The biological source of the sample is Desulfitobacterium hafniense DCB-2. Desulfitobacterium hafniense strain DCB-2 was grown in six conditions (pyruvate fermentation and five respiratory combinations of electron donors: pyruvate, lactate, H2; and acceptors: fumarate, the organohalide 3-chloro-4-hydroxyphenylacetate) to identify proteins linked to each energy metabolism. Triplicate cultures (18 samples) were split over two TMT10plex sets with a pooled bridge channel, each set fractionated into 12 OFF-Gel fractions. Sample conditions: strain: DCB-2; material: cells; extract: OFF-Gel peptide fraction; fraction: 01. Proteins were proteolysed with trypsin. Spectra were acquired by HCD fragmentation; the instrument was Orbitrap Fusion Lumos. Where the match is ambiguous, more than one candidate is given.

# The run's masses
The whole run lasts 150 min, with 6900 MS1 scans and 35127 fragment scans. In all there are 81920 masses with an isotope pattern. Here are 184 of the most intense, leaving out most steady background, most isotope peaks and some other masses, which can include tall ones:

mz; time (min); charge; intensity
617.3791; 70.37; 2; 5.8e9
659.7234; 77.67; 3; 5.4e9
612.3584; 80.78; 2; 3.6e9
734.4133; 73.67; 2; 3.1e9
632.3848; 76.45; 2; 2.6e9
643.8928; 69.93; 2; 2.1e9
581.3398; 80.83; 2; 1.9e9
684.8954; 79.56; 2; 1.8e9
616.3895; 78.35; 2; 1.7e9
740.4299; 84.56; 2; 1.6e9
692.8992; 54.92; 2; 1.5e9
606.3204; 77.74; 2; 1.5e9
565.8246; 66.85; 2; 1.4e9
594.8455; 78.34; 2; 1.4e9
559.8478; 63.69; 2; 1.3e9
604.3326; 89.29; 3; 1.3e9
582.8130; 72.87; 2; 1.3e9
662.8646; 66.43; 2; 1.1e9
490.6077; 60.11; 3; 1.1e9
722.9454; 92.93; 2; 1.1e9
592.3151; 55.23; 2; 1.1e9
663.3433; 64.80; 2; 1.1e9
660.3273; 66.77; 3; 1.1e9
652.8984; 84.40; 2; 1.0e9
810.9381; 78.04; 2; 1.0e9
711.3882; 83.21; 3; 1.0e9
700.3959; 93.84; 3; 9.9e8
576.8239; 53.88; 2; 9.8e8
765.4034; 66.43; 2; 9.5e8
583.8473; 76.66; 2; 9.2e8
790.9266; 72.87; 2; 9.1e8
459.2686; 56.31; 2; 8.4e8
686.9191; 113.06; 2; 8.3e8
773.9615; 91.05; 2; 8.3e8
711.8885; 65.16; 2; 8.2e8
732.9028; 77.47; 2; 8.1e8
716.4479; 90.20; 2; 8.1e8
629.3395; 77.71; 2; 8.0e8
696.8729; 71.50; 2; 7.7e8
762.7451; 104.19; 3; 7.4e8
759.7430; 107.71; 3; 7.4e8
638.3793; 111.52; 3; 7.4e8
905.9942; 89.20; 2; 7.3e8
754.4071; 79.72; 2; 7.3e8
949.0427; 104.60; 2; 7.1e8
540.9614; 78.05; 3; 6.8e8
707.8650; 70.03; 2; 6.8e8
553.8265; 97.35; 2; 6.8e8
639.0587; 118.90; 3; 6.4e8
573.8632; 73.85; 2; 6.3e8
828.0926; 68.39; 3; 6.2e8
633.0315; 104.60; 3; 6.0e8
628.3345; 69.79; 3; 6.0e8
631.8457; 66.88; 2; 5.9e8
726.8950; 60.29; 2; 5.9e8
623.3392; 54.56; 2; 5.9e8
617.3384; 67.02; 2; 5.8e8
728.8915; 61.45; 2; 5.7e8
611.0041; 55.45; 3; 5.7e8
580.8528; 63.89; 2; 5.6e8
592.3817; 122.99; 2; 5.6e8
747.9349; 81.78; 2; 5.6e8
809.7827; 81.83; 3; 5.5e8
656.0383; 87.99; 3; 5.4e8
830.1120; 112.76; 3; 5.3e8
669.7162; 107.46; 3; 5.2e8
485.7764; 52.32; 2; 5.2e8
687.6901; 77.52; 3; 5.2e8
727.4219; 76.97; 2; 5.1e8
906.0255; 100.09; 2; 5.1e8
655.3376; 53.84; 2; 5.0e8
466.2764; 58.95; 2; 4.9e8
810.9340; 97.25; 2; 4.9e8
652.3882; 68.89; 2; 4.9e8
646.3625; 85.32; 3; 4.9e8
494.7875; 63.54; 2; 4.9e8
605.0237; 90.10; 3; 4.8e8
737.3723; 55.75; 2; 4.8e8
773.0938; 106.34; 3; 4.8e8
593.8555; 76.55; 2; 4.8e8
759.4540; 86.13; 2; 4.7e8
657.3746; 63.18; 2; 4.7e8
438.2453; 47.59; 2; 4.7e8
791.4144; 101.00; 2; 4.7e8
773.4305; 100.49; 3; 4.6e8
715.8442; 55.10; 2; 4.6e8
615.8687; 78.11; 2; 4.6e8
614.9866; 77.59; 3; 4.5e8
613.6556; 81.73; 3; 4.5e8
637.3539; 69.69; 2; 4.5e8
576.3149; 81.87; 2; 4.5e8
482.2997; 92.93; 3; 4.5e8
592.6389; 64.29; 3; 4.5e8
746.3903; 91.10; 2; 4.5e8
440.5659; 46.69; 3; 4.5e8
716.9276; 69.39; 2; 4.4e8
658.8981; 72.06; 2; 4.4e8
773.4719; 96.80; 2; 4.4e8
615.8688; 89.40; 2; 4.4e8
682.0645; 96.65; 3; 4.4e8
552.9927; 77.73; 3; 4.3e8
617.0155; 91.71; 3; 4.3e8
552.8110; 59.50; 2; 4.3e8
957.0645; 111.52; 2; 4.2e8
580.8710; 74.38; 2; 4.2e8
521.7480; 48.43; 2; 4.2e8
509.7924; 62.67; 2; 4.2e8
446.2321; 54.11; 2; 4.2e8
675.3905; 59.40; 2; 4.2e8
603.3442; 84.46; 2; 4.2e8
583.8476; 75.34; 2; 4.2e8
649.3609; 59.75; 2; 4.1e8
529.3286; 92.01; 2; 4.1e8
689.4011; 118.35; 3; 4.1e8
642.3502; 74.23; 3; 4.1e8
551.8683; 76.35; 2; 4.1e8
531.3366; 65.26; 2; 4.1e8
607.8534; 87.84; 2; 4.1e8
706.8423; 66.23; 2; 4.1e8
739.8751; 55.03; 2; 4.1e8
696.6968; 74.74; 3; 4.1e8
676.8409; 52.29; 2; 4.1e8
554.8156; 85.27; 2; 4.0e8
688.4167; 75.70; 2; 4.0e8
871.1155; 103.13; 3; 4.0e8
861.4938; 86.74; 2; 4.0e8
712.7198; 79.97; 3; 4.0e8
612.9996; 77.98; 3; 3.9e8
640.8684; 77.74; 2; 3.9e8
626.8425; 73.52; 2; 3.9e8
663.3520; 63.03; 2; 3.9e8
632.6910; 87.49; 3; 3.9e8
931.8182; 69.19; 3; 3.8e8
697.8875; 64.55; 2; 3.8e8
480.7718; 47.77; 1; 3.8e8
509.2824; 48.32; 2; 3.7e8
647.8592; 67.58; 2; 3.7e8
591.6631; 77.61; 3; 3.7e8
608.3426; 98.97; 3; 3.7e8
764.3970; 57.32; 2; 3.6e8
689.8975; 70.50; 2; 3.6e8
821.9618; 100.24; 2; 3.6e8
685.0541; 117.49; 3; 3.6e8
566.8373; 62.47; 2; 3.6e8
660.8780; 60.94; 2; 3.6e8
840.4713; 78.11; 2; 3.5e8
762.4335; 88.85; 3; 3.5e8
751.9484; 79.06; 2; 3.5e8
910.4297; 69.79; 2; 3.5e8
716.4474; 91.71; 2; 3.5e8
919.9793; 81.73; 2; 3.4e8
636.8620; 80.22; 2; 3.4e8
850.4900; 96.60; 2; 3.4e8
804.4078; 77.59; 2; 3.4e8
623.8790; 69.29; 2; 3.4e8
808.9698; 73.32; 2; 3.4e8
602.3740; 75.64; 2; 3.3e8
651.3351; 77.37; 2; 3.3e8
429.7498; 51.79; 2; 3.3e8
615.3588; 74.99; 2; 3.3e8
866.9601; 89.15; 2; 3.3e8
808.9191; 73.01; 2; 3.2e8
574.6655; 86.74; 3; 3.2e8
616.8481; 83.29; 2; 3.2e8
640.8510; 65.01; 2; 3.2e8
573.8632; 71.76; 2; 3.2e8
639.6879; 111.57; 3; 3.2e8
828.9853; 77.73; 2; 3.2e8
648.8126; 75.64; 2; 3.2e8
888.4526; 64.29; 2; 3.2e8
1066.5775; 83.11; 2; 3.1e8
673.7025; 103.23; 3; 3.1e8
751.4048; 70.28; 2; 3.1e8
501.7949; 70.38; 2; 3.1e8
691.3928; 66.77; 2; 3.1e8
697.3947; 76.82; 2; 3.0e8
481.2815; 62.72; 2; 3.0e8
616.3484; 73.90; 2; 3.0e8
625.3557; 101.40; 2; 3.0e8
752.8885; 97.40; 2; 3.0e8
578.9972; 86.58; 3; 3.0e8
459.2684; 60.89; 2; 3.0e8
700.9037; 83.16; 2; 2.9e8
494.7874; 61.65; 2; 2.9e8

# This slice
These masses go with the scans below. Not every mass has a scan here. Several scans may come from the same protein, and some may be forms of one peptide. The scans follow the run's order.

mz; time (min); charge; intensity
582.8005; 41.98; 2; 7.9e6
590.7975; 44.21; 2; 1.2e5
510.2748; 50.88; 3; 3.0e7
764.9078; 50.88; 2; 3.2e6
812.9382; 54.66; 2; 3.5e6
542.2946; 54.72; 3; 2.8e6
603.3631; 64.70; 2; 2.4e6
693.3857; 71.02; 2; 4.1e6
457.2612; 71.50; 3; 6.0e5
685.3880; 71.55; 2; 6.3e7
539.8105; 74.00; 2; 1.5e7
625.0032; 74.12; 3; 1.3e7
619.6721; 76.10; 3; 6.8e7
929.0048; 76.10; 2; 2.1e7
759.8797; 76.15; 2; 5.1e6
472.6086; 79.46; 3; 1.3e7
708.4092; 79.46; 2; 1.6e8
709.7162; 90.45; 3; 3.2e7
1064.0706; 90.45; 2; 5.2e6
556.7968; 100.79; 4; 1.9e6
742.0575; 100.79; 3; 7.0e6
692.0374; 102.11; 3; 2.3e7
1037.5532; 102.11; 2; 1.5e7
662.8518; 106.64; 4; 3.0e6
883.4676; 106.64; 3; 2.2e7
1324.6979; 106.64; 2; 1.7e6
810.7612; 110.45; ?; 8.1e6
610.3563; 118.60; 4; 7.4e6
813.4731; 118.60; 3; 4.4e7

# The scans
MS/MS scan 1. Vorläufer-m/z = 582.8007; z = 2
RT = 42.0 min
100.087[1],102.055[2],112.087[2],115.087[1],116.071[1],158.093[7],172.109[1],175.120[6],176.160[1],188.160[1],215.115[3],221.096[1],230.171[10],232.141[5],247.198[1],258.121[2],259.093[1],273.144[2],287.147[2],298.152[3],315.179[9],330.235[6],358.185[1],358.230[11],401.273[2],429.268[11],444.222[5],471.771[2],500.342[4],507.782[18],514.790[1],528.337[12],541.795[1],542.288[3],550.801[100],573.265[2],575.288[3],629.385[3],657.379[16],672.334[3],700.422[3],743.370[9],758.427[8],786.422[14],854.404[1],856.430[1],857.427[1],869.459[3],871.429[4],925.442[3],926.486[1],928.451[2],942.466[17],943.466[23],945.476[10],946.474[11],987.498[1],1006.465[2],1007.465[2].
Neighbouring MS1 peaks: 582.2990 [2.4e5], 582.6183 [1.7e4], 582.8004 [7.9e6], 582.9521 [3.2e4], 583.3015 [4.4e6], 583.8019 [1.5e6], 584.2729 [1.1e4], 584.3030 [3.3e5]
Fragment annotation: 175.12 (y1+), 232.14 (y2+), 358.23 (b1+), 429.27 (b2+), 528.34 (b3+), 657.38 (b4+), 786.42 (b5+), 158.09 (y1-NH3+), 215.12 (y2-NH3+), 315.18 (y3-CH4SO+), 444.22 (y4-CH4SO+), 573.27 (y5-CH4SO+), 672.33 (y6-CH4SO+), 743.37 (y7-CH4SO+), 869.46 (b6-CH4SO+), 926.49 (b7-CH4SO+), 330.24 (a1+), 401.27 (a2+), 500.34 (a3+), 629.39 (a4+), 758.43 (a5+), 550.80 (precursor-CH4SO++), 102.06 (imm(E)), 112.09 (imm(R-NH3)), 230.17 (cleaved tag)
Peptide call: (+229.16)-QAVEEM(+15.99)GR, probability 0.99
Protein: LL-diaminopimelate aminotransferase (dapL, Q18T09)

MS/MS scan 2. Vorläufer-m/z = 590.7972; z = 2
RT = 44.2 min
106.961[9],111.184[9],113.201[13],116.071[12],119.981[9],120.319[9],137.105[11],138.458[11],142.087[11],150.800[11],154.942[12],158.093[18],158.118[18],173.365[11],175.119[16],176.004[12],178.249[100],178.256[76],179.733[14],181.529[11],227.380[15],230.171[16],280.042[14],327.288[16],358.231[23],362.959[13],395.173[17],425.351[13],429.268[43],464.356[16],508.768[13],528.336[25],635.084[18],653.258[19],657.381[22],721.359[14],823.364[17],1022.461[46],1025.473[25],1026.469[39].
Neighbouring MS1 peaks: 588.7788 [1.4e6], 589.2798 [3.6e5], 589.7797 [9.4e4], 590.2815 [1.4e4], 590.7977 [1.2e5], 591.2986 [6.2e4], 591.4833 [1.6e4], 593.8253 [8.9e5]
Relative to scan 1, this peptide measures about 15.99 Da heavier. The peaks in common include that scan's b1+, b2+, b3+, b4+ and y1+.
Fragment annotation: 175.12 (y1+), 395.17 (y3+), 653.26 (y5+), 823.36 (y7+), 358.23 (b1+), 429.27 (b2+), 528.34 (b3+), 657.38 (b4+), 158.09 (y1-NH3+), 230.17 (cleaved tag)
Peptide call: (+229.16)-QAVEEM(+31.99)GR, probability 0.90
Protein: LL-diaminopimelate aminotransferase (dapL, Q18T09)

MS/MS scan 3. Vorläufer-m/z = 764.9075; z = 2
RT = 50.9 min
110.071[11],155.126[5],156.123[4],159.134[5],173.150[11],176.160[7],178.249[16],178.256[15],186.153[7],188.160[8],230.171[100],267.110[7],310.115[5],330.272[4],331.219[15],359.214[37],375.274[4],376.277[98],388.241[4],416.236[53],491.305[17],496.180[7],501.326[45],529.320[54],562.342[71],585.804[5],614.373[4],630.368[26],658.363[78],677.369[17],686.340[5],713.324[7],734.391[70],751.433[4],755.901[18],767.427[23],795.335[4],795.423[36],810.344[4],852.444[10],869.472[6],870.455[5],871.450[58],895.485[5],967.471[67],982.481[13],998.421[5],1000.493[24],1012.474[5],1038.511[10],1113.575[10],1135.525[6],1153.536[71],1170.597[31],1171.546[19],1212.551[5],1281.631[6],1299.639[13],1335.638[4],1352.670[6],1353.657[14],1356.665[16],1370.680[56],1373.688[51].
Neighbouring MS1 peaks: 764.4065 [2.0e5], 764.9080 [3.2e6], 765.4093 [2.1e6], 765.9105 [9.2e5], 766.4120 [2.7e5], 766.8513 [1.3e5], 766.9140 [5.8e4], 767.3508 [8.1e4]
Fragment annotation: 376.28 (y1+), 491.31 (y2+), 562.34 (y3+), 677.37 (y4+), 734.39 (y5+), 871.45 (y6+), 1000.49 (y7+), 1113.58 (y8+), 1170.60 (y9+), 585.80 (y9++), 359.21 (b1+), 416.24 (b2+), 529.32 (b3+), 658.36 (b4+), 795.42 (b5+), 852.44 (b6+), 967.47 (b7+), 1038.51 (b8+), 1153.54 (b9+), 982.48 (y7-H2O+), 1135.53 (b9-H2O+), 331.22 (a1+), 388.24 (a2+), 501.33 (a3+), 630.37 (a4+), 767.43 (a5+), 755.90 (precursor-H2O++), 267.11 (int EH), 310.12 (int HGD), 110.07 (imm(H)), 230.17 (cleaved tag)
Peptide call: (+229.16)-EGIEHGDADK(+229.16), probability 0.99
Protein: Metal-sensitive transcriptional repressor (Dhaf_0101, B8FY65)

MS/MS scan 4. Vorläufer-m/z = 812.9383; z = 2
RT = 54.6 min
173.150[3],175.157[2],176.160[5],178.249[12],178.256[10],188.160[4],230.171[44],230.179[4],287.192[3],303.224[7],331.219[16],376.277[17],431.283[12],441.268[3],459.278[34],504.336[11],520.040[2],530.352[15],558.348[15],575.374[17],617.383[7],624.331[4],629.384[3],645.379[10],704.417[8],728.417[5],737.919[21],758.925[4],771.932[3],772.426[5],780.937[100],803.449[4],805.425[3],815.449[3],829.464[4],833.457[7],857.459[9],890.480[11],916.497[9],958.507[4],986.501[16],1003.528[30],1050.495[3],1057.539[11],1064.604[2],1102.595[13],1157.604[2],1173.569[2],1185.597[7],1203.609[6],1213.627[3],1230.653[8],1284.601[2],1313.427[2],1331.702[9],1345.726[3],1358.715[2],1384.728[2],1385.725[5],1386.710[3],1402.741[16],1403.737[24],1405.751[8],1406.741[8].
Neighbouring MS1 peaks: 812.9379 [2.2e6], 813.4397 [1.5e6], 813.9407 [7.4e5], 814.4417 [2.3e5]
Fragment annotation: 376.28 (y1+), 504.34 (y2+), 575.37 (y3+), 704.42 (y4+), 833.46 (y5+), 331.22 (b1+), 459.28 (b2+), 558.35 (b3+), 645.38 (b4+), 1050.50 (b7+), 815.45 (y5-H2O+), 916.50 (y6-CH4SO+), 1003.53 (y7-CH4SO+), 1102.60 (y8-CH4SO+), 1230.65 (y9-CH4SO+), 441.27 (b2-H2O+), 728.42 (b5-CH4SO+), 857.46 (b6-CH4SO+), 986.50 (b7-CH4SO+), 1057.54 (b8-CH4SO+), 1185.60 (b9-CH4SO+), 303.22 (a1+), 431.28 (a2+), 530.35 (a3+), 617.38 (a4+), 780.94 (precursor-CH4SO++), 230.17 (cleaved tag)
Peptide call: (+229.16)-TQVSM(+15.99)EEAQK(+229.16), probability 0.99
Protein: Transcription termination/antitermination protein NusA (nusA, B8FR09)

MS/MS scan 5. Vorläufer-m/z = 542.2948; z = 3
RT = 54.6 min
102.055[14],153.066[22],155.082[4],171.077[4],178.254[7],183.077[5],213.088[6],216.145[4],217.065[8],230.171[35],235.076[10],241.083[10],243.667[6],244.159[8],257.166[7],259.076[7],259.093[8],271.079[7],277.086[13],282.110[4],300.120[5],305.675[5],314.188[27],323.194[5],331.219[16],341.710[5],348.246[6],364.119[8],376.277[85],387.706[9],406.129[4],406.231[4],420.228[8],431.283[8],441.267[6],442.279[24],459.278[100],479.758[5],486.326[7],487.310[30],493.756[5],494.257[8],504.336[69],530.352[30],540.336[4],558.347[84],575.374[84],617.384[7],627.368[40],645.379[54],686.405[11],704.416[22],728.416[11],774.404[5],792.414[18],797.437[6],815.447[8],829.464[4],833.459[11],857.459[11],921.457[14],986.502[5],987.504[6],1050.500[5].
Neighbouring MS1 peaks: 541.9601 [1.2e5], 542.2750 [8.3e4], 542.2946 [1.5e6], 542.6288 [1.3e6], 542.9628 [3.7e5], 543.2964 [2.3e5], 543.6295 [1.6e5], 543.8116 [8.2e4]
Same neutral mass as scan 4, at another charge and at about the same time. Recurring here: that scan's b3+, b4+, b7+, y1+, y2+, y3+, y4+ and y5+.
Fragment annotation: 376.28 (y1+), 504.34 (y2+), 575.37 (y3+), 704.42 (y4+), 833.46 (y5+), 331.22 (b1+), 459.28 (b2+), 558.35 (b3+), 645.38 (b4+), 792.41 (b5+), 921.46 (b6+), 1050.50 (b7+), 486.33 (y2-H2O+), 487.31 (y2-NH3+), 244.16 (y2-NH3++), 686.41 (y4-H2O+), 815.45 (y5-H2O+), 441.27 (b2-H2O+), 540.34 (b3-H2O+), 627.37 (b4-H2O+), 728.42 (b5-CH4SO+), 774.40 (b5-H2O+), 857.46 (b6-CH4SO+), 986.50 (b7-CH4SO+), 431.28 (a2+), 530.35 (a3+), 617.38 (a4+), 217.07 (int SM(+15.99)-H2O), 235.08 (int SM(+15.99)), 241.08 (int EE-H2O), 259.08 (int M(+15.99)E-H2O), 259.09 (int EE), 277.09 (int M(+15.99)E), 364.12 (int SM(+15.99)E), 406.13 (int M(+15.99)EE), 102.06 (imm(E)), 230.17 (cleaved tag), 987.50 (b7-CH4SO+ iso1)
Peptide call: (+229.16)-TQVSM(+15.99)EEAQK(+229.16), probability 0.99
Protein: Transcription termination/antitermination protein NusA (nusA, B8FR09)

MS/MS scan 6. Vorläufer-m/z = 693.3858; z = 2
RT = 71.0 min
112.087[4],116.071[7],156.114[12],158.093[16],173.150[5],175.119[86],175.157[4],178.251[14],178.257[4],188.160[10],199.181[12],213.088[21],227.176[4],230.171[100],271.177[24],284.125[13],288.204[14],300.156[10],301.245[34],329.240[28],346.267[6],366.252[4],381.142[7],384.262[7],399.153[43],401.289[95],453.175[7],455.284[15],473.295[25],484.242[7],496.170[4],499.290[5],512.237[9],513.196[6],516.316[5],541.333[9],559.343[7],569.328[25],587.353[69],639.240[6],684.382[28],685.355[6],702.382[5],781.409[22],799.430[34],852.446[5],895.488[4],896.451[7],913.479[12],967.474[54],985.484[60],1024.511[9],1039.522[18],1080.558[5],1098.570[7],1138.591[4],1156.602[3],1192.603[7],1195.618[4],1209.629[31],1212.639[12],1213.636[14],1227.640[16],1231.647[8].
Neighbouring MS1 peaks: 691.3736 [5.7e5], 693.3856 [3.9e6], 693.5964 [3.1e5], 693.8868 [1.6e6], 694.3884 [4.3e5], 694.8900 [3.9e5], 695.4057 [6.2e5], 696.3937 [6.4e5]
Fragment annotation: none
Peptide call: no reliable match

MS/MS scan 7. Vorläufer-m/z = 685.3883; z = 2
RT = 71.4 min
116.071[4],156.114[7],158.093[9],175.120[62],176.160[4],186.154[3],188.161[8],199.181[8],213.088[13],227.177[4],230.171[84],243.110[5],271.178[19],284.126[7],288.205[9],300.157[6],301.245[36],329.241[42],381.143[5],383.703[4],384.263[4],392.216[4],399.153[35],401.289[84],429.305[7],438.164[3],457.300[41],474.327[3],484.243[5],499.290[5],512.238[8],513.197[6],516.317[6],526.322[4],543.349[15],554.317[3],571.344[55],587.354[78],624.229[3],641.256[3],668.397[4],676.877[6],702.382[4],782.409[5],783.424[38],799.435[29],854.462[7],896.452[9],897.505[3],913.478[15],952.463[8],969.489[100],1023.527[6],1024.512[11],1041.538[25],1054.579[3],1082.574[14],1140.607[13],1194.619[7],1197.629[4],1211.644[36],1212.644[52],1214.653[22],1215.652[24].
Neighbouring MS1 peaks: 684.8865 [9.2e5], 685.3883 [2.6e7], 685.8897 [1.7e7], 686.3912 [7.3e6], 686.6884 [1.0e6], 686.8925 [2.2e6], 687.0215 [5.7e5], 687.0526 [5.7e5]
Fragment annotation: 175.12 (y1+), 288.21 (y2+), 401.29 (y3+), 516.32 (y4+), 587.35 (y5+), 702.38 (y6+), 799.44 (y7+), 913.48 (y8+), 1041.54 (y9+), 329.24 (b1+), 457.30 (b2+), 571.34 (b3+), 668.40 (b4+), 783.42 (b5+), 854.46 (b6+), 969.49 (b7+), 1082.57 (b8+), 158.09 (y1-NH3+), 271.18 (y2-NH3+), 384.26 (y3-NH3+), 499.29 (y4-NH3+), 782.41 (y7-NH3+), 896.45 (y8-NH3+), 1023.53 (y9-H2O+), 1024.51 (y9-NH3+), 554.32 (b3-NH3+), 952.46 (b7-NH3+), 301.25 (a1+), 429.31 (a2+), 543.35 (a3+), 1054.58 (a8+), 676.88 (precursor-NH3++), 199.18 (int II-CO), 213.09 (int PD), 227.18 (int II), 243.11 (int QN), 284.13 (int PDA), 300.16 (int ADI), 399.15 (int PDAD), 512.24 (int PDADI), 230.17 (cleaved tag)
Peptide call: (+229.16)-VQNPDADIIR, probability 0.99
Protein: LL-diaminopimelate aminotransferase (dapL, Q18T09)

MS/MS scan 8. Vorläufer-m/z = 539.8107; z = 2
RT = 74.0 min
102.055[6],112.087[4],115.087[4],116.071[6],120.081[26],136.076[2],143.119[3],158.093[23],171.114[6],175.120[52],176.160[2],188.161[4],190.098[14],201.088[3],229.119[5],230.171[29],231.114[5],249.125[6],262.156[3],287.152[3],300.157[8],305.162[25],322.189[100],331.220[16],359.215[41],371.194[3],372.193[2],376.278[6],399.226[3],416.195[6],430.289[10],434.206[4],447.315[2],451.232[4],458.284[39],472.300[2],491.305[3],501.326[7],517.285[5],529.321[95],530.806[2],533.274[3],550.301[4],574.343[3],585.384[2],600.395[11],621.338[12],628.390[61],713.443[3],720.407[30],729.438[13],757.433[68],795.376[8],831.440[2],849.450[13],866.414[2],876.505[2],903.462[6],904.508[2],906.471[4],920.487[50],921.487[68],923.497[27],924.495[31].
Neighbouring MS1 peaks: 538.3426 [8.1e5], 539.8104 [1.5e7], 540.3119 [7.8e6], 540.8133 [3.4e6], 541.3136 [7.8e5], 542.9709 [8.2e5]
Fragment annotation: 175.12 (y1+), 322.19 (y2+), 451.23 (y3+), 550.30 (y4+), 621.34 (y5+), 720.41 (y6+), 359.22 (b1+), 458.28 (b2+), 529.32 (b3+), 628.39 (b4+), 757.43 (b5+), 904.51 (b6+), 158.09 (y1-NH3+), 305.16 (y2-NH3+), 434.21 (y3-NH3+), 533.27 (y4-NH3+), 331.22 (a1+), 430.29 (a2+), 501.33 (a3+), 600.40 (a4+), 729.44 (a5+), 876.51 (a6+), 530.81 (precursor-H2O++), 143.12 (int VA-CO), 171.11 (int VA), 229.12 (int VE), 300.16 (int AVE), 399.23 (int VAVE), 102.06 (imm(E)), 112.09 (imm(R-NH3)), 120.08 (imm(F)), 230.17 (cleaved tag)
Peptide call: (+229.16)-EVAVEFR, probability 0.99
Protein: LL-diaminopimelate aminotransferase (dapL, Q18T09)

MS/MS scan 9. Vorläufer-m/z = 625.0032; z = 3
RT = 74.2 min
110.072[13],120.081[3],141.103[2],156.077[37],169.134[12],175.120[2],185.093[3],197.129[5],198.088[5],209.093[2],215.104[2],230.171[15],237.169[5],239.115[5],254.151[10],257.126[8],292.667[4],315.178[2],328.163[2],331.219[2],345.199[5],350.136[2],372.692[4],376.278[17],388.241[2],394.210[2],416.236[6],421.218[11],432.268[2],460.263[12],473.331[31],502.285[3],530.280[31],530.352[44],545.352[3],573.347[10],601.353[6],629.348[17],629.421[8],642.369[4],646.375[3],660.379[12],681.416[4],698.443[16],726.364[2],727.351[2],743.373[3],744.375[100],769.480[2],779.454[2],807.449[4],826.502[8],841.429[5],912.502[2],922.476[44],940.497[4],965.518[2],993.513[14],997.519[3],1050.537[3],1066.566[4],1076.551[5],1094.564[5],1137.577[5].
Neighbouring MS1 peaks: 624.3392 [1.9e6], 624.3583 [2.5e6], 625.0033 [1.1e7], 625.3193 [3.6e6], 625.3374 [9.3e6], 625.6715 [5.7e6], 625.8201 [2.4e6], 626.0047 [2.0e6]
Fragment annotation: 376.28 (y1+), 473.33 (y2+), 237.17 (y2++), 530.35 (y3+), 629.42 (y4+), 345.20 (b1+), 230.17 (cleaved tag)
Peptide call: (+229.16)-DSNVDPVGAC(+57.02)VGPK(+229.16), probability 0.55
Protein: a variant or close relative of Transcription termination/antitermination protein NusA (nusA, B8FR09), if the peptide is right

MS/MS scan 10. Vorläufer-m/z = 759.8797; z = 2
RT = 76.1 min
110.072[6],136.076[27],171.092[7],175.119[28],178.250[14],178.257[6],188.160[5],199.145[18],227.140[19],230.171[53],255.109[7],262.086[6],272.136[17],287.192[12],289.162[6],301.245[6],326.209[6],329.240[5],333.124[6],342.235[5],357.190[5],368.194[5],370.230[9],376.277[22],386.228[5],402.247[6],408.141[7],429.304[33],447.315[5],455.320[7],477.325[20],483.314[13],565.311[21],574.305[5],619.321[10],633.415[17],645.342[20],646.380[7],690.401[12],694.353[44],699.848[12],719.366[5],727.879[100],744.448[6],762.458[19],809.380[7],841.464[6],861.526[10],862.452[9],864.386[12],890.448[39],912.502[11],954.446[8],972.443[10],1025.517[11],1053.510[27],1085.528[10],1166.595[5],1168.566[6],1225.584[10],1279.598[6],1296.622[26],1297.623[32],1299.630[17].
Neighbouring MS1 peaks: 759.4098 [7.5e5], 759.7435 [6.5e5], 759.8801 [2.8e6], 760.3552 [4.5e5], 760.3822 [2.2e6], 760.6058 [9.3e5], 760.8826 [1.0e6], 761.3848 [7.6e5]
Fragment annotation: 175.12 (y1+), 289.16 (y2+), 402.25 (y3+), 565.31 (y4+), 694.35 (y5+), 809.38 (y6+), 972.44 (y7+), 1085.53 (y8+), 287.19 (b1+), 954.45 (b6+), 272.14 (y2-NH3+), 1168.57 (y9-CH4SO+), 370.23 (b2-CH4SO+), 483.31 (b3-CH4SO+), 646.38 (b4-CH4SO+), 890.45 (b6-CH4SO+), 1053.51 (b7-CH4SO+), 1166.60 (b8-CH4SO+), 727.88 (precursor-CH4SO++), 408.14 (int YDE), 136.08 (imm(Y)), 230.17 (cleaved tag)
Peptide call: (+229.16)-GM(+15.99)IYDEYINR, probability 0.99
Protein: Transcription termination/antitermination protein NusA (nusA, B8FR09)

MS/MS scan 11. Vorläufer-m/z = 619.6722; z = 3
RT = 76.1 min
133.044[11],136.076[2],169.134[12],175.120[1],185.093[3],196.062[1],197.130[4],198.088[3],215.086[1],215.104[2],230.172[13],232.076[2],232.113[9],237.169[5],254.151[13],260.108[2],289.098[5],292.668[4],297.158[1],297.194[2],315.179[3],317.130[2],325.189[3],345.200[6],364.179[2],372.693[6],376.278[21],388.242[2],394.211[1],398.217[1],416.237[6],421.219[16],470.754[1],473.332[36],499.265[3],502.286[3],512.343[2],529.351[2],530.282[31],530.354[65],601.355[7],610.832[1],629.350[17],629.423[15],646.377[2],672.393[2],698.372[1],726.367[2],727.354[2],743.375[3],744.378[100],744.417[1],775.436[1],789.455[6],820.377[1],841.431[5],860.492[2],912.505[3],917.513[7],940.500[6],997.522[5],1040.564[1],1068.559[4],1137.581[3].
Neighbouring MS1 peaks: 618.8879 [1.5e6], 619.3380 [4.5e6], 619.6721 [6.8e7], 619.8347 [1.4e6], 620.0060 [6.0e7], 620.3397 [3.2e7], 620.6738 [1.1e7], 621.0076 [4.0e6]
Fragment annotation: 376.28 (y1+), 473.33 (y2+), 237.17 (y2++), 530.35 (y3+), 629.42 (y4+), 789.46 (y5+), 860.49 (y6+), 917.51 (y7+), 345.20 (b1+), 416.24 (b2+), 530.28 (b3+), 629.35 (b4+), 744.38 (b5+), 841.43 (b6+), 940.50 (b7+), 997.52 (b8+), 1068.56 (b9+), 512.34 (y3-H2O+), 726.37 (b5-H2O+), 727.35 (b5-NH3+), 388.24 (a2+), 502.29 (a3+), 601.36 (a4+), 912.51 (a7+), 1040.56 (a9+), 169.13 (int PV-CO), 197.13 (int PV), 215.10 (int VD), 232.08 (int AC(+57.02)), 232.11 (int C(+57.02)V-CO), 254.15 (int PVG), 260.11 (int C(+57.02)V), 289.10 (int GAC(+57.02)), 317.13 (int C(+57.02)VG), 325.19 (int PVGA), 133.04 (imm(C(cam))), 230.17 (cleaved tag)
Peptide call: (+229.16)-DANVDPVGAC(+57.02)VGPK(+229.16), probability 0.99
Protein: Transcription termination/antitermination protein NusA (nusA, B8FR09)

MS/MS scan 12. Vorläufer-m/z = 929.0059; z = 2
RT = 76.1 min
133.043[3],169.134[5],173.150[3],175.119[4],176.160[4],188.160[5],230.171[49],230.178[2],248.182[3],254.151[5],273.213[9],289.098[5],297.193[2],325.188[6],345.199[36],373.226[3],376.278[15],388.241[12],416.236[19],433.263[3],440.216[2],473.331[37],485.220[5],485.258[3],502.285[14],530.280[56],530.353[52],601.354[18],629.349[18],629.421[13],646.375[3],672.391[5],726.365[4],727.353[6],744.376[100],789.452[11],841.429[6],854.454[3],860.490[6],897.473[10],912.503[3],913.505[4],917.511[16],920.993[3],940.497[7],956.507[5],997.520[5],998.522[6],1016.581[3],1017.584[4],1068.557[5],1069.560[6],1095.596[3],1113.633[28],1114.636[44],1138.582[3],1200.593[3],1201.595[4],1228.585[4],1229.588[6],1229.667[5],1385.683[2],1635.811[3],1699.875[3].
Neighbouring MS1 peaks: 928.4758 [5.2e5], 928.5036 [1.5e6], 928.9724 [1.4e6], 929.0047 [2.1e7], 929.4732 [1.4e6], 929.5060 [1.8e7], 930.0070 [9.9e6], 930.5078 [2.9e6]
The same neutral mass as scan 11, at another charge and at about the same time. The peaks in common include scan 11's b9+, y1+, y2+, y3+, y4+, y5+, y6+ and y7+.
Fragment annotation: 376.28 (y1+), 473.33 (y2+), 530.35 (y3+), 629.42 (y4+), 789.45 (y5+), 860.49 (y6+), 917.51 (y7+), 1016.58 (y8+), 1113.63 (y9+), 345.20 (b1+), 416.24 (b2+), 530.28 (b3+), 629.35 (b4+), 744.38 (b5+), 841.43 (b6+), 940.50 (b7+), 997.52 (b8+), 1068.56 (b9+), 1228.59 (b10+), 726.37 (b5-H2O+), 727.35 (b5-NH3+), 388.24 (a2+), 502.29 (a3+), 601.35 (a4+), 912.50 (a7+), 1200.59 (a10+), 254.15 (int PVG), 289.10 (int GAC(+57.02)), 325.19 (int PVGA), 485.22 (int PVGAC(+57.02)), 133.04 (imm(C(cam))), 230.17 (cleaved tag), 913.51 (a7+ iso1), 998.52 (b8+ iso1), 1069.56 (b9+ iso1), 1201.60 (a10+ iso1)
Peptide call: (+229.16)-DANVDPVGAC(+57.02)VGPK(+229.16), probability 0.99
Protein: Transcription termination/antitermination protein NusA (nusA, B8FR09)

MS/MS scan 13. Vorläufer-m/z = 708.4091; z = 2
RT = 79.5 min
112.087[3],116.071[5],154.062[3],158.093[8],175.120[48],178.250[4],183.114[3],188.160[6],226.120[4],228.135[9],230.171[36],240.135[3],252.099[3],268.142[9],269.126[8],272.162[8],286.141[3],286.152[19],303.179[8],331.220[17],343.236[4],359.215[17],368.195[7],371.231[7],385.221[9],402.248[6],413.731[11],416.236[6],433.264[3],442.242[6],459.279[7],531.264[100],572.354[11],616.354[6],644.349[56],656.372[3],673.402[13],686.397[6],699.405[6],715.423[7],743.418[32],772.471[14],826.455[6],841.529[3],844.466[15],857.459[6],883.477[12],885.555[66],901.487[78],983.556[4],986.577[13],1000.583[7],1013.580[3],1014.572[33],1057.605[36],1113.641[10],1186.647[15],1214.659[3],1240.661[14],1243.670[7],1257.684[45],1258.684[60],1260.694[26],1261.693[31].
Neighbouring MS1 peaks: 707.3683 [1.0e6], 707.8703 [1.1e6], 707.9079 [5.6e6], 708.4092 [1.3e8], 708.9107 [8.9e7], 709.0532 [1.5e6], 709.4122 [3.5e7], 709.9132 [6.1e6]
Fragment annotation: 175.12 (y1+), 303.18 (y2+), 402.25 (y3+), 572.35 (y5+), 673.40 (y6+), 772.47 (y7+), 885.56 (y8+), 1000.58 (y9+), 1057.61 (y10+), 359.22 (b1+), 416.24 (b2+), 531.26 (b3+), 644.35 (b4+), 743.42 (b5+), 844.47 (b6+), 901.49 (b7+), 1014.57 (b8+), 1113.64 (b9+), 158.09 (y1-NH3+), 286.15 (y2-NH3+), 385.22 (y3-NH3+), 656.37 (y6-NH3+), 983.56 (y9-NH3+), 826.46 (b6-H2O+), 883.48 (b7-H2O+), 331.22 (a1+), 616.35 (a4+), 715.42 (a5+), 986.58 (a8+), 699.41 (precursor-H2O++), 228.14 (int VQ), 272.16 (int TGI), 286.14 (int GDI), 371.23 (int IVTG), 112.09 (imm(R-NH3)), 230.17 (cleaved tag)
Peptide call: (+229.16)-EGDIVTGIVQR, probability 0.99
Protein: Transcription termination/antitermination protein NusA (nusA, B8FR09)

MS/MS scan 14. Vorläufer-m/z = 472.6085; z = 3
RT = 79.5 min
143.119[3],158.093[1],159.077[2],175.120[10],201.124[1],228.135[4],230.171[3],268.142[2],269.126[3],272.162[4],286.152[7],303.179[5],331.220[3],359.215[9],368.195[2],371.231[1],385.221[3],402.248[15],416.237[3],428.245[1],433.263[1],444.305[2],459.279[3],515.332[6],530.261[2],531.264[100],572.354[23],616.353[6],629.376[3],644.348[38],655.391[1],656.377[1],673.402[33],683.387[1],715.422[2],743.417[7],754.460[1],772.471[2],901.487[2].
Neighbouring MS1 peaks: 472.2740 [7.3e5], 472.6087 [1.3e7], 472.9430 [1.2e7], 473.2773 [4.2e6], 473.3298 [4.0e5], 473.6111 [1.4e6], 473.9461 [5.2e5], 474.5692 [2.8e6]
Same neutral mass as scan 13, at another charge and at about the same time. The peaks in common include scan 13's b5+, b7+, y1+, y2+, y3+, y5+, y6+ and y7+.
Fragment annotation: 175.12 (y1+), 303.18 (y2+), 402.25 (y3+), 515.33 (y4+), 572.35 (y5+), 673.40 (y6+), 772.47 (y7+), 359.22 (b1+), 416.24 (b2+), 531.26 (b3+), 644.35 (b4+), 743.42 (b5+), 901.49 (b7+), 158.09 (y1-NH3+), 286.15 (y2-NH3+), 385.22 (y3-NH3+), 655.39 (y6-H2O+), 656.38 (y6-NH3+), 754.46 (y7-H2O+), 331.22 (a1+), 616.35 (a4+), 715.42 (a5+), 159.08 (int TG), 201.12 (int VT), 228.14 (int VQ), 272.16 (int TGI), 371.23 (int IVTG), 230.17 (cleaved tag)
Peptide call: (+229.16)-EGDIVTGIVQR, probability 0.99
Protein: Transcription termination/antitermination protein NusA (nusA, B8FR09)

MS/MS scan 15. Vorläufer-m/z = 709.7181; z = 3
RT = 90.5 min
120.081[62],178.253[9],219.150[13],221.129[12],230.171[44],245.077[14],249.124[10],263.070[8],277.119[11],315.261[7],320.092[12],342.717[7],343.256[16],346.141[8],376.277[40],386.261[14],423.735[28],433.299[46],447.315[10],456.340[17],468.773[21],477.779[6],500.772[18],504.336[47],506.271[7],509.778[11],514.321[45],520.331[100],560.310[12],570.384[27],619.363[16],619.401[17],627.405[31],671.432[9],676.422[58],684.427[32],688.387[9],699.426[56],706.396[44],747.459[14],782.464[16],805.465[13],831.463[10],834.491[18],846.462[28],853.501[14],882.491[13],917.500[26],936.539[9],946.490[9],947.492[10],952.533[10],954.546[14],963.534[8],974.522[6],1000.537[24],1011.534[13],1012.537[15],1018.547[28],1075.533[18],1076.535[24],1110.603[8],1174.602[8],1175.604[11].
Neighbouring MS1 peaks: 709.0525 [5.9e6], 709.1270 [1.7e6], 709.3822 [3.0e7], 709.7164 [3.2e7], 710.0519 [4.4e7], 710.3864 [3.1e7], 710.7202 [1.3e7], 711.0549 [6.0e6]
Fragment annotation: 376.28 (y1+), 447.32 (y2+), 504.34 (y3+), 619.36 (y4+), 706.40 (y5+), 805.47 (y6+), 952.53 (y7+), 386.26 (b2+), 514.32 (b3+), 627.41 (b4+), 684.43 (b5+), 831.46 (b6+), 946.49 (b7+), 1075.53 (b8+), 1174.60 (b9+), 688.39 (y5-H2O+), 882.49 (b7-CH4SO+), 1011.53 (b8-CH4SO+), 1110.60 (b9-CH4SO+), 320.09 (int GM(+15.99)D), 120.08 (imm(F)), 230.17 (cleaved tag), 947.49 (b7+ iso1), 1012.54 (b8-CH4SO+ iso1), 1076.54 (b8+ iso1), 1175.60 (b9+ iso1)
Peptide call: (+229.16)-GVQLGM(+15.99)DEVFVSDGAK(+229.16) picked at isotope +1, probability 0.99
Protein: LL-diaminopimelate aminotransferase (dapL, Q18T09)

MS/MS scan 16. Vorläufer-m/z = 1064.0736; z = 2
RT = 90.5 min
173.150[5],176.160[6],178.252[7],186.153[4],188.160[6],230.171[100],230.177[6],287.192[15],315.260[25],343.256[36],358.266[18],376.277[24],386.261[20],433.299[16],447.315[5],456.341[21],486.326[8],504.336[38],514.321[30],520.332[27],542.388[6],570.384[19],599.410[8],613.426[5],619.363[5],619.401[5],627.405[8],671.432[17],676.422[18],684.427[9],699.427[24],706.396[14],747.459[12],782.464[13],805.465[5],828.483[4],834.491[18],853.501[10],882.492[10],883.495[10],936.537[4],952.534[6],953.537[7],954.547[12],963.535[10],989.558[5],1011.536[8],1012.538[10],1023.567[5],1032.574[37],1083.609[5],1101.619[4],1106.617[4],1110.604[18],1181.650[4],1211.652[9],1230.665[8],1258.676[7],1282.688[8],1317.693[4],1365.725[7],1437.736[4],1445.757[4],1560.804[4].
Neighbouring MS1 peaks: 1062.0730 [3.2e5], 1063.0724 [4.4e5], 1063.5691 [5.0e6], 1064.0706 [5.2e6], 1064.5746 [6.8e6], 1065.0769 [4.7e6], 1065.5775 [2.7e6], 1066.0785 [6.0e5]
Fragment annotation: 376.28 (y1+), 447.32 (y2+), 504.34 (y3+), 619.36 (y4+), 706.40 (y5+), 805.47 (y6+), 952.53 (y7+), 287.19 (b1+), 386.26 (b2+), 514.32 (b3+), 627.41 (b4+), 684.43 (b5+), 882.49 (b7-CH4SO+), 1011.54 (b8-CH4SO+), 1110.60 (b9-CH4SO+), 358.27 (a2+), 486.33 (a3+), 599.41 (a4+), 230.17 (cleaved tag), 883.50 (b7-CH4SO+ iso1), 953.54 (y7+ iso1), 1012.54 (b8-CH4SO+ iso1)
Peptide call: (+229.16)-GVQLGM(+15.99)DEVFVSDGAK(+229.16) picked at isotope +1, probability 0.99
Protein: LL-diaminopimelate aminotransferase (dapL, Q18T09)

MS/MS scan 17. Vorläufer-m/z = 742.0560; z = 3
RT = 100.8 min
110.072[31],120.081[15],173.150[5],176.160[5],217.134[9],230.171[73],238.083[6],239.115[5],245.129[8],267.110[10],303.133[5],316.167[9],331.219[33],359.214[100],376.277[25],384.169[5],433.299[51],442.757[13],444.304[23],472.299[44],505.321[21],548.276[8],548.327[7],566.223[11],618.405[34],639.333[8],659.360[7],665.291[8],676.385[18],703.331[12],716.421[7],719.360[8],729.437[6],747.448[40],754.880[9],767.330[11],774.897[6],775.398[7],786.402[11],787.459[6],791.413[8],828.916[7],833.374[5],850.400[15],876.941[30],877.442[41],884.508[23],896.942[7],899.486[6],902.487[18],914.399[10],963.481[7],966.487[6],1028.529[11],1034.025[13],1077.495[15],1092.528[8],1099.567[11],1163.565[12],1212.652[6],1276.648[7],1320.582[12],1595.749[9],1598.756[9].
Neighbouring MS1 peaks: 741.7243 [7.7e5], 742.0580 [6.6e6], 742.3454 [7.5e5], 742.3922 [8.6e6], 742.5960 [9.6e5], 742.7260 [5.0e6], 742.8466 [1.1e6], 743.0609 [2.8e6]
Fragment annotation: 376.28 (y1+), 505.32 (y2+), 618.41 (y3+), 747.45 (y4+), 884.51 (y5+), 442.76 (y5++), 767.33 (b4+), 914.40 (b5+), 729.44 (y4-H2O+), 703.33 (b4-CH4SO+), 850.40 (b5-CH4SO+), 963.48 (b6-CH4SO+), 1092.53 (b7-CH4SO+), 1163.57 (b8-CH4SO+), 1276.65 (b9-CH4SO+), 110.07 (imm(H)), 120.08 (imm(F)), 230.17 (cleaved tag)
Peptide call: (+229.16)-M(+15.99)NM(+15.99)EFIEALHELEK(+229.16), probability 0.99
Protein: Transcription termination/antitermination protein NusA (nusA, B8FR09)

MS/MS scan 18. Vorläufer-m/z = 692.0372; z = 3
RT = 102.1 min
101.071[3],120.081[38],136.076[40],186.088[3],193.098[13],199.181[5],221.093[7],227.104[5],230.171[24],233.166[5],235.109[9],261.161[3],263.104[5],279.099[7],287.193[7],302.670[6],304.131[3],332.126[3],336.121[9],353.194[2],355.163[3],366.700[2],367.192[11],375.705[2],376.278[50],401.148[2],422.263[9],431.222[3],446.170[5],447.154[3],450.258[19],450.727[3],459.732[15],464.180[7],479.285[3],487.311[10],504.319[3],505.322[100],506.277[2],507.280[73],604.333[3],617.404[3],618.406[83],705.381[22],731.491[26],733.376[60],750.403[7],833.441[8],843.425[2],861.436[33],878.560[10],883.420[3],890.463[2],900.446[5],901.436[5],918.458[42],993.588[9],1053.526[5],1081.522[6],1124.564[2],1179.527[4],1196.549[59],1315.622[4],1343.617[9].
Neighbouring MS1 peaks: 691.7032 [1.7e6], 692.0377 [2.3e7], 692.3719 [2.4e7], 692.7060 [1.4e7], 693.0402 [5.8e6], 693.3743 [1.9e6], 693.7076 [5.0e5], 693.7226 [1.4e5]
Fragment annotation: 376.28 (y1+), 505.32 (y2+), 618.41 (y3+), 731.49 (y4+), 878.56 (y5+), 993.59 (y6+), 287.19 (b1+), 450.26 (b2+), 507.28 (b3+), 604.33 (b4+), 733.38 (b5+), 861.44 (b6+), 918.46 (b7+), 1081.52 (b8+), 1196.55 (b9+), 1343.62 (b10+), 487.31 (y2-H2O+), 843.43 (b6-H2O+), 900.45 (b7-H2O+), 901.44 (b7-NH3+), 1179.53 (b9-NH3+), 422.26 (a2+), 479.29 (a3+), 705.38 (a5+), 833.44 (a6+), 890.46 (a7+), 1053.53 (a8+), 1315.62 (a10+), 186.09 (int QG), 193.10 (int YG-CO), 221.09 (int YG), 227.10 (int PE), 233.17 (int FL-CO), 235.11 (int DF-CO), 261.16 (int FL), 263.10 (int DF), 279.10 (int YD), 336.12 (int GYD), 355.16 (int PEQ), 464.18 (int QGYD), 101.07 (imm(Q)), 120.08 (imm(F)), 136.08 (imm(Y)), 230.17 (cleaved tag)
Peptide call: (+229.16)-GYGPEQGYDFLIEK(+229.16), probability 0.99
Protein: LL-diaminopimelate aminotransferase (dapL, Q18T09)

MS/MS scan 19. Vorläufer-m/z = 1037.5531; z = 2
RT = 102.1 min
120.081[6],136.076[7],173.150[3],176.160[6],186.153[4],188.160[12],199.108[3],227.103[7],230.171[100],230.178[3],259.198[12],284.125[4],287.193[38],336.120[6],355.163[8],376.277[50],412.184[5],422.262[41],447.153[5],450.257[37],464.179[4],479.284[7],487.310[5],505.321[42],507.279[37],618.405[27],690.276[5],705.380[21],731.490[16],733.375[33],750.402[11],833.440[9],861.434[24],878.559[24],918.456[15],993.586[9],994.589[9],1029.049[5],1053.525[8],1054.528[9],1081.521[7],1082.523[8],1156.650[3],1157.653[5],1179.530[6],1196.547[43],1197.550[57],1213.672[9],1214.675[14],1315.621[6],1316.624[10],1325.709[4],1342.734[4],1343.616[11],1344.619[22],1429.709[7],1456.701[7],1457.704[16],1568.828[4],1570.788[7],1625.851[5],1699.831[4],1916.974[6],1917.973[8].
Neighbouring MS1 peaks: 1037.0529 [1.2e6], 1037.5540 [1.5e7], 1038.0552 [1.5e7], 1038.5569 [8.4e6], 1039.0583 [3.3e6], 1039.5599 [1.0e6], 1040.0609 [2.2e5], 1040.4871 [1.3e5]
The same neutral mass as scan 18, at another charge and at about the same time. Recurring here: that scan's b9+, b10+, y1+, y2+, y3+, y4+, y5+ and y6+.
Fragment annotation: 376.28 (y1+), 505.32 (y2+), 618.41 (y3+), 731.49 (y4+), 878.56 (y5+), 993.59 (y6+), 1156.65 (y7+), 1213.67 (y8+), 287.19 (b1+), 450.26 (b2+), 507.28 (b3+), 733.38 (b5+), 861.43 (b6+), 918.46 (b7+), 1081.52 (b8+), 1196.55 (b9+), 1343.62 (b10+), 1456.70 (b11+), 487.31 (y2-H2O+), 1179.53 (b9-NH3+), 259.20 (a1+), 422.26 (a2+), 479.28 (a3+), 705.38 (a5+), 833.44 (a6+), 1053.53 (a8+), 1315.62 (a10+), 1029.05 (precursor-NH3++), 199.11 (int PE-CO), 227.10 (int PE), 284.13 (int GPE), 336.12 (int GYD), 355.16 (int PEQ), 412.18 (int GPEQ), 464.18 (int QGYD), 690.28 (int PEQGYD), 120.08 (imm(F)), 136.08 (imm(Y)), 230.17 (cleaved tag), 994.59 (y6+ iso1), 1054.53 (a8+ iso1), 1082.52 (b8+ iso1), 1197.55 (b9+ iso1), 1214.68 (y8+ iso1)
Peptide call: (+229.16)-GYGPEQGYDFLIEK(+229.16), probability 0.99
Protein: LL-diaminopimelate aminotransferase (dapL, Q18T09)

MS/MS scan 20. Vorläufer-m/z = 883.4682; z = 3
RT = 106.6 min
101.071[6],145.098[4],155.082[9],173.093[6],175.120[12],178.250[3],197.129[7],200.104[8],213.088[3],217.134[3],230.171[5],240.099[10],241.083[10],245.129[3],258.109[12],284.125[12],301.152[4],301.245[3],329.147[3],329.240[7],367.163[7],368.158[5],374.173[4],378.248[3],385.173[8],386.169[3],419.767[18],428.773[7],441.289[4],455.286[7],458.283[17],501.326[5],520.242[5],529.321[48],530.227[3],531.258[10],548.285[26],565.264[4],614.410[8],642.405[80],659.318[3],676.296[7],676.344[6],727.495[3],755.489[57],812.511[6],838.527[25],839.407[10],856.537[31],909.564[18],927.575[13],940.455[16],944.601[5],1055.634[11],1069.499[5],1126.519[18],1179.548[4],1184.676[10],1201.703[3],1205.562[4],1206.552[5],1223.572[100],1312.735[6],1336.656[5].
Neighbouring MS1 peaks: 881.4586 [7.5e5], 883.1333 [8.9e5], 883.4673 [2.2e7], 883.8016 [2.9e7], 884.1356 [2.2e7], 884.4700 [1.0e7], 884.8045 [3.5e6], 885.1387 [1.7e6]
Fragment annotation: 175.12 (y1+), 548.29 (y4+), 676.34 (y5+), 839.41 (y6+), 940.46 (y7+), 1069.50 (y8+), 1126.52 (y9+), 1223.57 (y10+), 1336.66 (y11+), 329.24 (b1+), 458.28 (b2+), 529.32 (b3+), 642.41 (b4+), 755.49 (b5+), 856.54 (b6+), 927.58 (b7+), 1055.63 (b8+), 1184.68 (b9+), 1312.74 (b10+), 531.26 (y4-NH3+), 659.32 (y5-NH3+), 1205.56 (y10-H2O+), 1206.55 (y10-NH3+), 838.53 (b6-H2O+), 909.56 (b7-H2O+), 301.25 (a1+), 501.33 (a3+), 614.41 (a4+), 727.50 (a5+), 145.10 (int TA-CO), 155.08 (int PG), 173.09 (int TA), 200.10 (int AQ), 217.13 (int PF-CO), 240.10 (int QE-H2O), 245.13 (int PF), 258.11 (int QE), 284.13 (int PGE), 301.15 (int TAQ), 329.15 (int AQE), 368.16 (int QEQ-H2O), 374.17 (int PFE), 385.17 (int PGET), 386.17 (int QEQ), 676.30 (int PGETYQ), 101.07 (imm(Q)), 230.17 (cleaved tag)
Peptide call: (+229.16)-VEAILTAQEQIPGETYQPFER, probability 0.99
Protein: Transcription termination/antitermination protein NusA (nusA, B8FR09)

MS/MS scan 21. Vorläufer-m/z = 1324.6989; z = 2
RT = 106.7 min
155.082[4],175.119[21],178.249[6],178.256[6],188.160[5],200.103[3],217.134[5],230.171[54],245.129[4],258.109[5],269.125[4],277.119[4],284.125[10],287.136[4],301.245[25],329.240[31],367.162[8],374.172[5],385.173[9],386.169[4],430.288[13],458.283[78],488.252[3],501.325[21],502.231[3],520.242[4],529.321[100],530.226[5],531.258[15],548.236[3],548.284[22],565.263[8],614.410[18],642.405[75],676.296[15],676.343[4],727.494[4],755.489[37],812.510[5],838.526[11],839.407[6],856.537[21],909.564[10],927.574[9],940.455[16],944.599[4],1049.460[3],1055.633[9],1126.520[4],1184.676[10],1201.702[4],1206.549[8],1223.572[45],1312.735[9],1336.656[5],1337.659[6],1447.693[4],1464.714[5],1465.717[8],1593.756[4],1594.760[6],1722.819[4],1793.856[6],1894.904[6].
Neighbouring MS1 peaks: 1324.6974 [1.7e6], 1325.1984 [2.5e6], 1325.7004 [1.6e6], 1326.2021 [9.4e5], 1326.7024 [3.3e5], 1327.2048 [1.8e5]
The same neutral mass as scan 20, at another charge and at about the same time. Recurring here: that scan's y1+, y4+, y5+, y6+, y7+, y9+, y10+ and y11+.
Fragment annotation: 175.12 (y1+), 548.28 (y4+), 676.34 (y5+), 839.41 (y6+), 940.46 (y7+), 1126.52 (y9+), 1223.57 (y10+), 1336.66 (y11+), 1464.71 (y12+), 1593.76 (y13+), 329.24 (b1+), 458.28 (b2+), 529.32 (b3+), 642.41 (b4+), 755.49 (b5+), 856.54 (b6+), 927.57 (b7+), 1055.63 (b8+), 1184.68 (b9+), 1312.74 (b10+), 287.14 (y2-NH3+), 531.26 (y4-NH3+), 1206.55 (y10-NH3+), 1447.69 (y12-NH3+), 838.53 (b6-H2O+), 909.56 (b7-H2O+), 301.25 (a1+), 430.29 (a2+), 501.33 (a3+), 614.41 (a4+), 727.49 (a5+), 155.08 (int PG), 200.10 (int AQ), 217.13 (int PF-CO), 245.13 (int PF), 258.11 (int QE), 277.12 (int FE), 284.13 (int PGE), 374.17 (int PFE), 385.17 (int PGET), 386.17 (int QEQ), 502.23 (int QPFE), 548.24 (int PGETY), 676.30 (int PGETYQ), 230.17 (cleaved tag), 1337.66 (y11+ iso1), 1594.76 (y13+ iso1)
Peptide call: (+229.16)-VEAILTAQEQIPGETYQPFER, probability 0.99
Protein: Transcription termination/antitermination protein NusA (nusA, B8FR09)

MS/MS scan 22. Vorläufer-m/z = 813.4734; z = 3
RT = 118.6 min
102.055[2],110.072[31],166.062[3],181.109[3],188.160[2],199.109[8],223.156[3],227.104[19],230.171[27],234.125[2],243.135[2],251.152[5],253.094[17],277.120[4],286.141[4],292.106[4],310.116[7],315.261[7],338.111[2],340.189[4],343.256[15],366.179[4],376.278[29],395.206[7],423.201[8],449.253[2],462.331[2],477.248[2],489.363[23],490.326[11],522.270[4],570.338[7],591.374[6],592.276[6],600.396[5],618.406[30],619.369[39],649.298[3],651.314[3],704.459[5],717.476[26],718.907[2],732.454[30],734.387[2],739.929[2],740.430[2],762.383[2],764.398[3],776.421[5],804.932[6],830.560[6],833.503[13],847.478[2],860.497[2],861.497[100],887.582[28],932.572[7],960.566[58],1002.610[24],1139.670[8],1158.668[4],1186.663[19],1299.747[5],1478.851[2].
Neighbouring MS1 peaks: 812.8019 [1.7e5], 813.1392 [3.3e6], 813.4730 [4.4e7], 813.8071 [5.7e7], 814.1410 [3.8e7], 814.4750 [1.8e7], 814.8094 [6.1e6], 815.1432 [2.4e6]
Fragment annotation: 376.28 (y1+), 489.36 (y2+), 618.41 (y3+), 717.48 (y4+), 830.56 (y5+), 887.58 (y6+), 1002.61 (y7+), 1139.67 (y8+), 570.34 (y8++), 1478.85 (y11+), 739.93 (y11++), 343.26 (b1+), 490.33 (b2+), 619.37 (b3+), 732.45 (b4+), 861.50 (b5+), 960.57 (b6+), 1186.66 (b8+), 1299.75 (b9+), 718.91 (b10++), 776.42 (b11++), 804.93 (b12++), 600.40 (y3-H2O+), 315.26 (a1+), 462.33 (a2+), 591.37 (a3+), 704.46 (a4+), 833.50 (a5+), 932.57 (a6+), 1158.67 (a8+), 199.11 (int PE-CO), 223.16 (int IH-CO), 227.10 (int PE), 243.14 (int EL), 251.15 (int IH), 253.09 (int HD), 277.12 (int FE), 286.14 (int DGL), 310.12 (int HDG), 340.19 (int PEI), 366.18 (int IHD), 423.20 (int IHDG), 477.25 (int PEIH), 592.28 (int PEIHD), 649.30 (int PEIHDG), 102.06 (imm(E)), 110.07 (imm(H)), 230.17 (cleaved tag), 740.43 (y11++ iso1)
Peptide call: (+229.16)-LFELEVPEIHDGLVEIK(+229.16), probability 0.99
Protein: Transcription termination/antitermination protein NusA (nusA, B8FR09)

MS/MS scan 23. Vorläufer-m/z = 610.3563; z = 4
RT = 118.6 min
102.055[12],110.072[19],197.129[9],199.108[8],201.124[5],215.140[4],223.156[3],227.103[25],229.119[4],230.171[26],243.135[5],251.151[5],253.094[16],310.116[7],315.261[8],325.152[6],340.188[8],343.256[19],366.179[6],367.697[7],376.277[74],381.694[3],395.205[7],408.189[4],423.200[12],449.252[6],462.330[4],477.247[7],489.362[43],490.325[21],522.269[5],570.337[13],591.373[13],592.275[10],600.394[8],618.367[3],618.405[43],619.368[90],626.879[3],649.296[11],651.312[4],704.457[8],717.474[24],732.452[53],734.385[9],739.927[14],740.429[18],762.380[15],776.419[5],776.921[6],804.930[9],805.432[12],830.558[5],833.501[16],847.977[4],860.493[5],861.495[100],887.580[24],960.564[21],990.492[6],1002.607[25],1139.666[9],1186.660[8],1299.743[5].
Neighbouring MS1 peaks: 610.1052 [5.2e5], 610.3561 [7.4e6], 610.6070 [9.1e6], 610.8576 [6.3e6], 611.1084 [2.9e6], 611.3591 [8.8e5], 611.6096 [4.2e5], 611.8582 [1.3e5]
Same neutral mass as scan 22, in a different charge state and at about the same time. The peaks in common include scan 22's y3+, y4+, y5+, y6+, y7+, y8+, y8++ and y11++.
Fragment annotation: 376.28 (y1+), 489.36 (y2+), 618.41 (y3+), 717.47 (y4+), 830.56 (y5+), 887.58 (y6+), 1002.61 (y7+), 1139.67 (y8+), 570.34 (y8++), 626.88 (y9++), 739.93 (y11++), 343.26 (b1+), 490.33 (b2+), 619.37 (b3+), 732.45 (b4+), 861.50 (b5+), 960.56 (b6+), 1186.66 (b8+), 1299.74 (b9+), 776.42 (b11++), 804.93 (b12++), 600.39 (y3-H2O+), 618.37 (y9-NH3++), 315.26 (a1+), 462.33 (a2+), 591.37 (a3+), 704.46 (a4+), 833.50 (a5+), 197.13 (int VP), 199.11 (int PE-CO), 201.12 (int EV-CO), 215.14 (int EL-CO), 223.16 (int IH-CO), 227.10 (int PE), 229.12 (int EV), 243.14 (int EL), 251.15 (int IH), 253.09 (int HD), 310.12 (int HDG), 340.19 (int PEI), 366.18 (int IHD), 423.20 (int IHDG), 477.25 (int PEIH), 592.28 (int PEIHD), 649.30 (int PEIHDG), 102.06 (imm(E)), 110.07 (imm(H)), 230.17 (cleaved tag), 740.43 (y11++ iso1), 776.92 (b11++ iso1), 805.43 (b12++ iso1)
Peptide call: (+229.16)-LFELEVPEIHDGLVEIK(+229.16), probability 0.99
Protein: Transcription termination/antitermination protein NusA (nusA, B8FR09)

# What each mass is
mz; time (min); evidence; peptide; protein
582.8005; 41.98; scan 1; (+229.16)-QAVEEM(+15.99)GR; dapL
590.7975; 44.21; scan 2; (+229.16)-QAVEEM(+31.99)GR; dapL
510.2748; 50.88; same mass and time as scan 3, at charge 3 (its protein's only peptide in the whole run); (+229.16)-EGIEHGDADK(+229.16); Metal-sensitive transcriptional repressor (B8FY65) (rests on one peptide)
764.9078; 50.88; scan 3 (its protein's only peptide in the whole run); (+229.16)-EGIEHGDADK(+229.16); Metal-sensitive transcriptional repressor (B8FY65) (rests on one peptide)
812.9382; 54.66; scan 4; (+229.16)-TQVSM(+15.99)EEAQK(+229.16); nusA
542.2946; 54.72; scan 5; (+229.16)-TQVSM(+15.99)EEAQK(+229.16); nusA
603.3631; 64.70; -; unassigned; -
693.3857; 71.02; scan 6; unassigned; -
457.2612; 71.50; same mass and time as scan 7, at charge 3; (+229.16)-VQNPDADIIR; dapL
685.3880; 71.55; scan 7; (+229.16)-VQNPDADIIR; dapL
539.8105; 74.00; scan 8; (+229.16)-EVAVEFR; dapL
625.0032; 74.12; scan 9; (+229.16)-DSNVDPVGAC(+57.02)VGPK(+229.16) (uncertain); a variant or close relative of nusA, if the peptide is right
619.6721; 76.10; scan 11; (+229.16)-DANVDPVGAC(+57.02)VGPK(+229.16); nusA
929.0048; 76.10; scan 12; (+229.16)-DANVDPVGAC(+57.02)VGPK(+229.16); nusA
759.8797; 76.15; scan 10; (+229.16)-GM(+15.99)IYDEYINR; nusA
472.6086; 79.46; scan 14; (+229.16)-EGDIVTGIVQR; nusA
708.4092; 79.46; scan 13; (+229.16)-EGDIVTGIVQR; nusA
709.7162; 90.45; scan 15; (+229.16)-GVQLGM(+15.99)DEVFVSDGAK(+229.16) picked at isotope +1; dapL
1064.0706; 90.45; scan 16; (+229.16)-GVQLGM(+15.99)DEVFVSDGAK(+229.16) picked at isotope +1; dapL
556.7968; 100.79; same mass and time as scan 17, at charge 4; (+229.16)-M(+15.99)NM(+15.99)EFIEALHELEK(+229.16); nusA
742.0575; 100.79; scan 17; (+229.16)-M(+15.99)NM(+15.99)EFIEALHELEK(+229.16); nusA
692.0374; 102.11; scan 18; (+229.16)-GYGPEQGYDFLIEK(+229.16); dapL
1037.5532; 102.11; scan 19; (+229.16)-GYGPEQGYDFLIEK(+229.16); dapL
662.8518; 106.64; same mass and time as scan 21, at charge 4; (+229.16)-VEAILTAQEQIPGETYQPFER; nusA
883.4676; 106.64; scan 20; (+229.16)-VEAILTAQEQIPGETYQPFER; nusA
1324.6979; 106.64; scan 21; (+229.16)-VEAILTAQEQIPGETYQPFER; nusA
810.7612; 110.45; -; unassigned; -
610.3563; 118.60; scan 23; (+229.16)-LFELEVPEIHDGLVEIK(+229.16); nusA
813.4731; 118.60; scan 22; (+229.16)-LFELEVPEIHDGLVEIK(+229.16); nusA

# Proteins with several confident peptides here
- Scans 1, 2, 7, 8, 15, 16, 18 and 19: 5 peptides of LL-diaminopimelate aminotransferase (dapL, Q18T09). These scans cover residues 29-38, 58-65, 71-84, 94-109 and 240-246 of its 411 residues.
- Scans 4, 5, 10, 11, 12, 13, 14, 17, 20, 21, 22 and 23: 7 peptides of Transcription termination/antitermination protein NusA (nusA, B8FR09). These scans cover residues 1-14, 73-82, 124-144, 157-177, 207-223 and 241-254 of its 493 residues. Scan 9 may belong here too.